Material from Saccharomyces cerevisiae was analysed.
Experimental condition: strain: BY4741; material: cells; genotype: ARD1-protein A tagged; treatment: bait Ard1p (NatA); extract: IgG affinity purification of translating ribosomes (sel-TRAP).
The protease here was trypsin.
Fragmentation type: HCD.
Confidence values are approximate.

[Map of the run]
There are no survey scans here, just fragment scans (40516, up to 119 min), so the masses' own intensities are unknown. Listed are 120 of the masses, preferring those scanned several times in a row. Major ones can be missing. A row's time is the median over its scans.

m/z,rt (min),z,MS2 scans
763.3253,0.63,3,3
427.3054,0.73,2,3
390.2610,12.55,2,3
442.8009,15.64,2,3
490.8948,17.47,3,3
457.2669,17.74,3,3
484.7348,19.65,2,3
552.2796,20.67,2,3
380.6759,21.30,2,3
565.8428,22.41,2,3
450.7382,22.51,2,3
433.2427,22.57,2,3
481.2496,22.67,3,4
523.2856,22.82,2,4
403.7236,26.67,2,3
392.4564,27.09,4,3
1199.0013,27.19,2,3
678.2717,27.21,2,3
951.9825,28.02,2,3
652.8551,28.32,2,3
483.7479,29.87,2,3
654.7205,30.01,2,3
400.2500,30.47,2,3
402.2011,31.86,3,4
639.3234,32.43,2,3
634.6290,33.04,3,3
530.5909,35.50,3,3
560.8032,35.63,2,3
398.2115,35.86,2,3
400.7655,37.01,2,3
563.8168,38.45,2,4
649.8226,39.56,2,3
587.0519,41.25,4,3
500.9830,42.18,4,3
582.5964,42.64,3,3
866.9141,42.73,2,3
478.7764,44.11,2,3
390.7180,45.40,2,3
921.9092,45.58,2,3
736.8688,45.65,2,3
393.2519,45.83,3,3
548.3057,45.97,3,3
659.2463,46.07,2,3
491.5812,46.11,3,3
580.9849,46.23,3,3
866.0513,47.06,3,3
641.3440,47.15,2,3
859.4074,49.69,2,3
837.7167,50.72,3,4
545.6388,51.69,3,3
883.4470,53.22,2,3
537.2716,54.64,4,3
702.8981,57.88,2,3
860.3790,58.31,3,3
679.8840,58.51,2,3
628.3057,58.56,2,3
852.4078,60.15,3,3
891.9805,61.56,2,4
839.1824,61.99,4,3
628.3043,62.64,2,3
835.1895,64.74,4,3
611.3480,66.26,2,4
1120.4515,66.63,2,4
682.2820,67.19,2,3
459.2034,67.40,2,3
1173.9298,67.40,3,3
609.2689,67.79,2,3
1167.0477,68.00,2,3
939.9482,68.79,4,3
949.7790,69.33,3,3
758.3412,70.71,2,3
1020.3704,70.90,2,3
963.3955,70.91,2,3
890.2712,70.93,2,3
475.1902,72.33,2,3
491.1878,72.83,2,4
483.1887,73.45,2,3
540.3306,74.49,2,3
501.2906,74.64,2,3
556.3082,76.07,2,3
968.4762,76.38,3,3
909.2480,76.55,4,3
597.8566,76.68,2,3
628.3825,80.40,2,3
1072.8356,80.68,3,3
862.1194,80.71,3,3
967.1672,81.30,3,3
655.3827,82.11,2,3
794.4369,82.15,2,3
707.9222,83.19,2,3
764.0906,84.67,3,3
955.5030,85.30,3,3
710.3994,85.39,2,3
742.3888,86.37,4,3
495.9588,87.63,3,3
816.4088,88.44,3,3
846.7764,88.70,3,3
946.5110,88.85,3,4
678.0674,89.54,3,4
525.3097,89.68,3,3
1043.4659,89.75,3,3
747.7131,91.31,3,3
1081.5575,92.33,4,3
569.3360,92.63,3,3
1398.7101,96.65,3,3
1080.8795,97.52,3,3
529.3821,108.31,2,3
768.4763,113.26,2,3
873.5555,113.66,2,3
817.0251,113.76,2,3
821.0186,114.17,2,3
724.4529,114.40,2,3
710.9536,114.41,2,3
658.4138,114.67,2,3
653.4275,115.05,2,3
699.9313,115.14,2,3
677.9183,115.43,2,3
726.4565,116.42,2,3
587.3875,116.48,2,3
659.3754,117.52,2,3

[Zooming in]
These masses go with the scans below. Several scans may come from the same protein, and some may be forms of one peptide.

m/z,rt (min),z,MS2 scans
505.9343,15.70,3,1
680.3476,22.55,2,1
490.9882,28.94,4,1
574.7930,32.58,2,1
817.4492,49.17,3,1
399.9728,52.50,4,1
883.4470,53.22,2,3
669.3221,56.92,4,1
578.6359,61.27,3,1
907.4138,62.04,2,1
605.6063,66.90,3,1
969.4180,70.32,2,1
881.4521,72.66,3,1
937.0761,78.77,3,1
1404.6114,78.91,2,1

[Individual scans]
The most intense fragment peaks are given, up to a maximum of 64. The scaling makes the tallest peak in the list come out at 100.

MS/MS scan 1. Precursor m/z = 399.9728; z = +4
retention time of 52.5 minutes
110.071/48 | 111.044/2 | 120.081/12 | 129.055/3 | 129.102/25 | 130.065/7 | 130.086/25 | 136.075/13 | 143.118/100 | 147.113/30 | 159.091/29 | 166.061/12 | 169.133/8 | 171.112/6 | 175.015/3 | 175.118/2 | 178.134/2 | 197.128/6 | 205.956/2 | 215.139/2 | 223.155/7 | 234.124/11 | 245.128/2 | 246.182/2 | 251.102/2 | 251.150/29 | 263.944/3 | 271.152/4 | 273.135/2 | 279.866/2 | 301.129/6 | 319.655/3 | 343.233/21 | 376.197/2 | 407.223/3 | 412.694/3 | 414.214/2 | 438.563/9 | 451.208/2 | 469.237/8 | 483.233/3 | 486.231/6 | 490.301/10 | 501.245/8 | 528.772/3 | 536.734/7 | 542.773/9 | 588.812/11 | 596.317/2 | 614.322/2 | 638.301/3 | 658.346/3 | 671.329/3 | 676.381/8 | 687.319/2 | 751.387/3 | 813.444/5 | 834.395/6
Peptide: GILHYSLHWFPVK (confidence 99%)
From: Tricalbin-3 (TCB3, Q03640)
Fragment ions: 147.113 y1 | 246.182 y2 | 343.233 y3 | 490.301 y4 | 676.381 y5 | 813.444 y6 | 407.223 y6^2 | 588.812 y9^2 | 438.563 y10^3 | 171.112 b2 | 129.102 y1-H2O | 130.086 y1-NH3 | 143.118 a2 | 169.133 PV-CO internal | 197.128 PV internal | 223.155 LH-CO internal | 245.128 FP internal | 251.102 YS internal | 251.150 LH internal | 273.135 HY-CO internal | 301.129 HY internal | 414.214 LHY internal | 501.245 LHYS internal | 110.071 immonium H | 120.081 immonium F | 136.075 immonium Y | 159.091 immonium W

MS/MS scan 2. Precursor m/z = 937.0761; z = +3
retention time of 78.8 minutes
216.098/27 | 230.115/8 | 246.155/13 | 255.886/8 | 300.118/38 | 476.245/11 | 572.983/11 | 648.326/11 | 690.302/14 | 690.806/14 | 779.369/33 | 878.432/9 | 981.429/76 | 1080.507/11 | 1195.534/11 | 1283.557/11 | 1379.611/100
Peptide: NTVEMDWSFAFTPSDVSDMTATEAR isolated at M+1 (confidence 90%)
From: Tricalbin-3 (TCB3, Q03640)
Fragment ions: 246.155 y2 | 476.245 y4 | 648.326 y6 | 779.369 y7 | 981.429 y9 | 1080.507 y10 | 1195.534 y11 | 1379.611 y13 | 690.302 y13^2 | 216.098 b2 | 230.115 y4-NH3^2 | 300.118 PSD internal | 690.806 y13^2 13C

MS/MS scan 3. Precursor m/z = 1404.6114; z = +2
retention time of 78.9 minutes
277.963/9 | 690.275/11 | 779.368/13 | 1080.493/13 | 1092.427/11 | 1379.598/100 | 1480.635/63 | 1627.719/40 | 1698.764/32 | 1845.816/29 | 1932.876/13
Peptide: NTVEMDWSFAFTPSDVSDMTATEAR (confidence 90%)
From: Tricalbin-3 (TCB3, Q03640)
Fragment ions: 779.368 y7 | 1080.493 y10 | 1379.598 y13 | 1480.635 y14 | 1627.719 y15 | 1698.764 y16 | 1845.816 y17 | 1932.876 y18 | 690.275 b6 | 1092.427 b9-H2O

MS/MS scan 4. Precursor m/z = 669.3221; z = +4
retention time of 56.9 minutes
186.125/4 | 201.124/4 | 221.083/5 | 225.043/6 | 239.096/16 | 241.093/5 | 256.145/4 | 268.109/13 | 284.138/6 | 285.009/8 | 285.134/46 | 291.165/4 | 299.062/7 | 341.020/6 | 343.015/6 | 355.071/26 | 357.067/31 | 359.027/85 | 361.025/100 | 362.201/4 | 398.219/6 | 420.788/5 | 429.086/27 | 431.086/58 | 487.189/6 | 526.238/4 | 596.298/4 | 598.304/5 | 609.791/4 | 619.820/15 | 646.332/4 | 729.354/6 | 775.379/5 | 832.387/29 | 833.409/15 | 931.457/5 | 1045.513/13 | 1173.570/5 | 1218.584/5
Peptide: FHLDSDDKLFPWQNVGEFHASGK (confidence 99%)
From: Tricalbin-3 (TCB3, Q03640)
Fragment ions: 291.165 y3 | 362.201 y4 | 646.332 y6 | 775.379 y7 | 832.387 y8 | 931.457 y9 | 1045.513 y10 | 1173.570 y11 | 285.134 b2 | 398.219 b3 | 1218.584 b10 | 609.791 b10^2 | 186.125 y2-H2O | 526.238 PWQN internal

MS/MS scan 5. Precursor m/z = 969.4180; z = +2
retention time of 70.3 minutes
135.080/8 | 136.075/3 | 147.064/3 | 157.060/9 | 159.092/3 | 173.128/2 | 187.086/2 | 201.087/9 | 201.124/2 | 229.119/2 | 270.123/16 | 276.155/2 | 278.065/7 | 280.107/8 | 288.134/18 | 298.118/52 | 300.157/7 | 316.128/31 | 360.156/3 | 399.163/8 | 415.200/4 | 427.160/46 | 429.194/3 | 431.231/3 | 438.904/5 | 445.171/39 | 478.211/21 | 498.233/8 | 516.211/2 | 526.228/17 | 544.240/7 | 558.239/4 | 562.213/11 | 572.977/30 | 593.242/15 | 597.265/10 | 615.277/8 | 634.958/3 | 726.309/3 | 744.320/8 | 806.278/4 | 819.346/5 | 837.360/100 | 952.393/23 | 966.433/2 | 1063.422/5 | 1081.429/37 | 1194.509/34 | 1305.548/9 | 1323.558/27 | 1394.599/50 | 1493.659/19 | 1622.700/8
Peptide: EWEVAEIEDPFDSDEK (confidence 99%)
From: Tricalbin-3 (TCB3, Q03640)
Fragment ions: 276.155 y2 | 478.211 y4 | 593.242 y5 | 837.360 y7 | 952.393 y8 | 1081.429 y9 | 1194.509 y10 | 1323.558 y11 | 1394.599 y12 | 1493.659 y13 | 1622.700 y14 | 316.128 b2 | 445.171 b3 | 544.240 b4 | 615.277 b5 | 744.320 b6 | 819.346 y7-H2O | 1063.422 y9-H2O | 1305.548 y11-H2O | 298.118 b2-H2O | 427.160 b3-H2O | 526.228 b4-H2O | 597.265 b5-H2O | 726.309 b6-H2O | 288.134 a2 | 201.087 AE internal | 201.124 EV-CO internal | 229.119 EV internal | 300.157 EVA internal | 360.156 DPF internal | 415.200 WEV internal | 429.194 EVAE internal | 562.213 PFDSD internal | 159.092 immonium W

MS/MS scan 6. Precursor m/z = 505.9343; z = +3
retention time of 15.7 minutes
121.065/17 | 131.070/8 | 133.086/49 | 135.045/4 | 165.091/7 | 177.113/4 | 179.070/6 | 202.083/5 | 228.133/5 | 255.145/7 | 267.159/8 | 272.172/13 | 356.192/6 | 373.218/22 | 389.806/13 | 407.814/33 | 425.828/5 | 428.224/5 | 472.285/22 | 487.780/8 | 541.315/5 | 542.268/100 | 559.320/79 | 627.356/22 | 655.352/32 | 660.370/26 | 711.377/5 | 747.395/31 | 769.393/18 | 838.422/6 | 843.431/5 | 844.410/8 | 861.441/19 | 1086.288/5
Peptide: RSPSNLNSTSVTPR (confidence 99%)
From: Tricalbin-3 (TCB3, Q03640)
Fragment ions: 272.172 y2 | 373.218 y3 | 472.285 y4 | 559.320 y5 | 660.370 y6 | 747.395 y7 | 861.441 y8 | 428.224 b4 | 542.268 b5 | 655.352 b6 | 769.393 b7 | 255.145 y2-NH3 | 356.192 y3-NH3 | 228.133 y4-NH3^2 | 541.315 y5-H2O | 843.431 y8-H2O | 844.410 y8-NH3 | 838.422 b8-H2O | 627.356 a6 | 202.083 SN internal

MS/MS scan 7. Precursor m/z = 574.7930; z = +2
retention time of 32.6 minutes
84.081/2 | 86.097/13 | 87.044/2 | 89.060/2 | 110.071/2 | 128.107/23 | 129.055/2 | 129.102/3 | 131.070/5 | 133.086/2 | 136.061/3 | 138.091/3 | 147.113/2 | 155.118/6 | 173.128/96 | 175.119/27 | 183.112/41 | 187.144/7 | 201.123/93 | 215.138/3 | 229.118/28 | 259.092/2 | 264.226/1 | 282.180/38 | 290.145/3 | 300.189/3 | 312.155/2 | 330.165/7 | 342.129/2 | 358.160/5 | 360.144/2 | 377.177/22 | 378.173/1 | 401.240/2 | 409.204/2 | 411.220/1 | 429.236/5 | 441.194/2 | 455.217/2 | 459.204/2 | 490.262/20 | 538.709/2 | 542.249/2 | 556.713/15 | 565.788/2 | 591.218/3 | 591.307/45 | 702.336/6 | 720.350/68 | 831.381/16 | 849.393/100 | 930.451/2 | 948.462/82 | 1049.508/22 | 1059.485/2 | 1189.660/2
Peptide: VTVEETLSDR (confidence 99%)
From: Tricalbin-3 (TCB3, Q03640)
Fragment ions: 175.119 y1 | 290.145 y2 | 377.177 y3 | 490.262 y4 | 591.307 y5 | 720.350 y6 | 849.393 y7 | 948.462 y8 | 1049.508 y9 | 201.123 b2 | 300.189 b3 | 429.236 b4 | 702.336 y6-H2O | 831.381 y7-H2O | 930.451 y8-H2O | 183.112 b2-H2O | 282.180 b3-H2O | 411.220 b4-H2O | 173.128 a2 | 401.240 a4 | 565.788 prec-H2O^2 | 187.144 TL-CO internal | 215.138 TL internal | 229.118 VE internal | 259.092 EE internal | 312.155 TVE-H2O internal | 330.165 TVE internal | 358.160 VEE internal | 459.204 TVEE internal | 86.097 immonium L/I

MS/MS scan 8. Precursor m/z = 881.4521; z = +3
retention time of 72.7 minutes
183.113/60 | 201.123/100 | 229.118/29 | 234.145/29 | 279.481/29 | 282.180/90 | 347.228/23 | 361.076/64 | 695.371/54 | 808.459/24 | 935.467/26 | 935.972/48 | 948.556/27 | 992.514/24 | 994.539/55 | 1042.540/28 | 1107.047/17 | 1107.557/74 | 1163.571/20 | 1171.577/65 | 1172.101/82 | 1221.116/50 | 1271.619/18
Peptide: VTVEETLSDRVESTTWLNSFLSK isolated at M+1 (confidence 99%)
From: Tricalbin-3 (TCB3, Q03640)
Fragment ions: 234.145 y2 | 347.228 y3 | 695.371 y6 | 808.459 y7 | 994.539 y8 | 935.467 y16^2 | 1042.540 y18^2 | 1107.047 y19^2 | 1171.577 y20^2 | 1221.116 y21^2 | 1271.619 y22^2 | 201.123 b2 | 183.113 b2-H2O | 282.180 b3-H2O | 229.118 VE internal | 935.972 y16^2 13C | 1107.557 y19^2 13C

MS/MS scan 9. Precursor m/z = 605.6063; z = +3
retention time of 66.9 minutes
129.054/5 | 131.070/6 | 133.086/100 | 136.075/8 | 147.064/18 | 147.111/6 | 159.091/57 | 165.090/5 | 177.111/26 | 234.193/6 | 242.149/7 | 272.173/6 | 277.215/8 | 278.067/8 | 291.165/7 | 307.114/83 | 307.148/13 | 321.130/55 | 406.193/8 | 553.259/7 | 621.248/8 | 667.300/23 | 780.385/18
Peptide: QAYEEPMWLNFN[+0.9840]GSK (confidence 98%)
From: Tricalbin-3 (TCB3, Q03640)
Fragment ions: 147.111 y1 | 291.165 y3 | 406.193 y4 | 553.259 y5 | 667.300 y6 | 780.385 y7 | 621.248 b5 | 136.075 immonium Y | 159.091 immonium W

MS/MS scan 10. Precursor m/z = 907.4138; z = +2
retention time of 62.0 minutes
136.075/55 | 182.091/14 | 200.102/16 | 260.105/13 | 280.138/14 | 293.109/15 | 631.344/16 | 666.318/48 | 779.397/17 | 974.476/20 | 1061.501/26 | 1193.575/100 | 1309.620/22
Peptide: QAYEEPMWLNFNGSK (confidence 90%)
From: Tricalbin-3 (TCB3, Q03640)
Fragment ions: 666.318 y6 | 779.397 y7 | 1193.575 y10 | 200.102 b2 | 182.091 b2-H2O | 136.075 immonium Y

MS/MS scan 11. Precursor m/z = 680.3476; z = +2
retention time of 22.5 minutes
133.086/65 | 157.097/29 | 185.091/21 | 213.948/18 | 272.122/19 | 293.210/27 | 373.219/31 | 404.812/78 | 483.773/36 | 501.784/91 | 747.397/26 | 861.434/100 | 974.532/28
Against scan 6, the neutral mass is about 156.10 Da lighter. Recurring here: scan 6's y3, y7 and y8. Shifted by that mass: that scan's b4 to 272.122 (b3 here).
Peptide: SPSNLNSTSVTPR (confidence 99%)
From: Tricalbin-3 (TCB3, Q03640)
Fragment ions: 373.219 y3 | 747.397 y7 | 861.434 y8 | 974.532 y9 | 185.091 b2 | 272.122 b3 | 157.097 a2

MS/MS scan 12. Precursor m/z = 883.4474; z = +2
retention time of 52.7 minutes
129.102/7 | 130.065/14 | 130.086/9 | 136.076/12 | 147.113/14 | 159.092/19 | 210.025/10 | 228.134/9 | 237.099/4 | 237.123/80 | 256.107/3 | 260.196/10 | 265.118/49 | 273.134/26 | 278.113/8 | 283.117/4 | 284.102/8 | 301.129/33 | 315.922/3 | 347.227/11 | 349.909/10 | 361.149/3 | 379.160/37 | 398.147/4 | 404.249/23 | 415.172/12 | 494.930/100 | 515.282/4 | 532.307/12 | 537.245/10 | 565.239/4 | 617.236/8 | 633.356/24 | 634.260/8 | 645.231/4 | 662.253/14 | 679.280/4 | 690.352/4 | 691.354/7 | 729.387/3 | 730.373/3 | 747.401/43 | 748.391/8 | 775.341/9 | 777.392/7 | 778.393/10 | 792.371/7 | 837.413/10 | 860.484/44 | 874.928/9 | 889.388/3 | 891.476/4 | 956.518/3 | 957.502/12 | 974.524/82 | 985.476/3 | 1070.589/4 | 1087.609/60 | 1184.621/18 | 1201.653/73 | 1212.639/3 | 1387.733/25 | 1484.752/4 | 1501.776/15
Peptide: TYNWNLNLNTQGSIK (confidence 99%)
From: Tricalbin-3 (TCB3, Q03640)
Fragment ions: 147.113 y1 | 260.196 y2 | 347.227 y3 | 404.249 y4 | 532.307 y5 | 633.356 y6 | 747.401 y7 | 860.484 y8 | 974.524 y9 | 1087.609 y10 | 1201.653 y11 | 1387.733 y12 | 1501.776 y13 | 265.118 b2 | 379.160 b3 | 565.239 b4 | 679.280 b5 | 792.371 b6 | 129.102 y1-H2O | 130.086 y1-NH3 | 515.282 y5-NH3 | 729.387 y7-H2O | 730.373 y7-NH3 | 956.518 y9-H2O | 957.502 y9-NH3 | 1070.589 y10-NH3 | 1184.621 y11-NH3 | 1484.752 y13-NH3 | 361.149 b3-H2O | 662.253 b5-NH3 | 775.341 b6-NH3 | 889.388 b7-NH3 | 237.123 a2 | 537.245 a4 | 874.928 prec-NH3^2 | 228.134 NL internal | 273.134 NW-CO internal | 278.113 YN internal | 301.129 NW internal | 415.172 NWN internal | 136.076 immonium Y | 159.092 immonium W

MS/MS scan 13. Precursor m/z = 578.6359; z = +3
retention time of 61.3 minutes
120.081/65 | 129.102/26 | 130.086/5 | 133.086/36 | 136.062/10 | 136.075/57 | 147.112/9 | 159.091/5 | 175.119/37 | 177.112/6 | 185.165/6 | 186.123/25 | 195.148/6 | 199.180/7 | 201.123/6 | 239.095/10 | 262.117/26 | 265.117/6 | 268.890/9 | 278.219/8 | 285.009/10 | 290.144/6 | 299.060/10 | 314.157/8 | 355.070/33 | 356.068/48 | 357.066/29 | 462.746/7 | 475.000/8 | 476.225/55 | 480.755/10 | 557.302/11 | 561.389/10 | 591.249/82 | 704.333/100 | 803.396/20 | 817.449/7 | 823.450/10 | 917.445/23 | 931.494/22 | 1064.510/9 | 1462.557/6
Peptide: SKNQVIFNVLDWDR (confidence 99%)
From: Tricalbin-3 (TCB3, Q03640)
Fragment ions: 175.119 y1 | 290.144 y2 | 476.225 y3 | 591.249 y4 | 704.333 y5 | 803.396 y6 | 917.445 y7 | 1064.510 y8 | 557.302 b5 | 817.449 b7 | 931.494 b8 | 262.117 FN internal | 120.081 immonium F | 159.091 immonium W

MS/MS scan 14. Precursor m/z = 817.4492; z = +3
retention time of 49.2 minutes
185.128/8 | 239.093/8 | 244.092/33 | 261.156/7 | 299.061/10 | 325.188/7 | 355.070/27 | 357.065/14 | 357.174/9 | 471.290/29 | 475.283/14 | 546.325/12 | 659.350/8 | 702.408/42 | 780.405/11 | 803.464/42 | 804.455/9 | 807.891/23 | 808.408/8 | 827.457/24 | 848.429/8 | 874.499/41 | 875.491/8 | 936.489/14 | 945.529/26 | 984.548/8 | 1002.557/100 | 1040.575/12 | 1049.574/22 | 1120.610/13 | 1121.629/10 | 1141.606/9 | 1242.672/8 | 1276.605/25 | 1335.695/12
Peptide: IASGAAHATVGIAGTGIGAATGVATGGLK (confidence 90%)
From: Tricalbin-3 (TCB3, Q03640)
Fragment ions: 475.283 y5 | 546.325 y6 | 702.408 y8 | 803.464 y9 | 874.499 y10 | 945.529 y11 | 1002.557 y12 | 185.128 b2 | 780.405 b9 | 936.489 b11 | 1049.574 b12 | 1120.610 b13 | 1335.695 b16 | 984.548 y12-H2O | 827.457 y20-NH3^2 | 659.350 b16-H2O^2

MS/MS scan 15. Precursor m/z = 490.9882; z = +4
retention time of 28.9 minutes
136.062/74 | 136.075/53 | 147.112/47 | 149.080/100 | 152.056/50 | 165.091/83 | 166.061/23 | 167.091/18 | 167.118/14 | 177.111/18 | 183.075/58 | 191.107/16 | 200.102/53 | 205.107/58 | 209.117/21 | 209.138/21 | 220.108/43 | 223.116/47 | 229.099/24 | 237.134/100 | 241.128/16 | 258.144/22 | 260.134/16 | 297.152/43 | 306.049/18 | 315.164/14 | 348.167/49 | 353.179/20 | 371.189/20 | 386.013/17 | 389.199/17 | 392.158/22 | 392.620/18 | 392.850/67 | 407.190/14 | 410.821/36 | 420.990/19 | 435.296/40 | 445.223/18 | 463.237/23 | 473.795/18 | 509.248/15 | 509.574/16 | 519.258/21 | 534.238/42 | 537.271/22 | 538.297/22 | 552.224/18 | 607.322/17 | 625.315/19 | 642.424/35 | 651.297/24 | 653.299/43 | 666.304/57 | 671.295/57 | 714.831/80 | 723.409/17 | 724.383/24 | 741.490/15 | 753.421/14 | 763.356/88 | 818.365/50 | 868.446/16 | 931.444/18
Peptide: AQVHPPPDSTLFHEEEK (confidence 99%)
From: Tricalbin-3 (TCB3, Q03640)
Fragment ions: 147.112 y1 | 534.238 y4 | 671.295 y5 | 818.365 y6 | 931.444 y7 | 666.304 y11^2 | 714.831 y12^2 | 763.356 y13^2 | 200.102 b2 | 258.144 y2-H2O | 183.075 b2-NH3 | 407.190 PPPD internal

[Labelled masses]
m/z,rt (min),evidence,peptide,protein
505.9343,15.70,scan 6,RSPSNLNSTSVTPR,TCB3
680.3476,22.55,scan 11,SPSNLNSTSVTPR,TCB3
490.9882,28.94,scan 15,AQVHPPPDSTLFHEEEK,TCB3
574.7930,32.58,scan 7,VTVEETLSDR,TCB3
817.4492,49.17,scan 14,IASGAAHATVGIAGTGIGAATGVATGGLK,TCB3
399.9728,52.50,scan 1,GILHYSLHWFPVK,TCB3
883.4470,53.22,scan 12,TYNWNLNLNTQGSIK,TCB3
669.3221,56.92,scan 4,FHLDSDDKLFPWQNVGEFHASGK,TCB3
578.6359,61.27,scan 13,SKNQVIFNVLDWDR,TCB3
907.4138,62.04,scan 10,QAYEEPMWLNFNGSK,TCB3
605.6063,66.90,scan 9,QAYEEPMWLNFN[+0.9840]GSK,TCB3
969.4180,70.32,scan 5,EWEVAEIEDPFDSDEK,TCB3
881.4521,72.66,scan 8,VTVEETLSDRVESTTWLNSFLSK isolated at M+1,TCB3
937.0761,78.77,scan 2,NTVEMDWSFAFTPSDVSDMTATEAR isolated at M+1,TCB3
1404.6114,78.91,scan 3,NTVEMDWSFAFTPSDVSDMTATEAR,TCB3

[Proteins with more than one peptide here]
- Scans 1, 2, 3, 4, 5, 6, 7, 8, 9, 10, 11, 12, 13, 14 and 15: 13 peptides of Tricalbin-3 (TCB3, Q03640). These scans cover residues 6-22, 162-184, 263-285, 344-368, 607-619, 975-990, 1096-1110, 1194-1207, 1229-1243, 1271-1299 and 1339-1352 of its 1545 residues.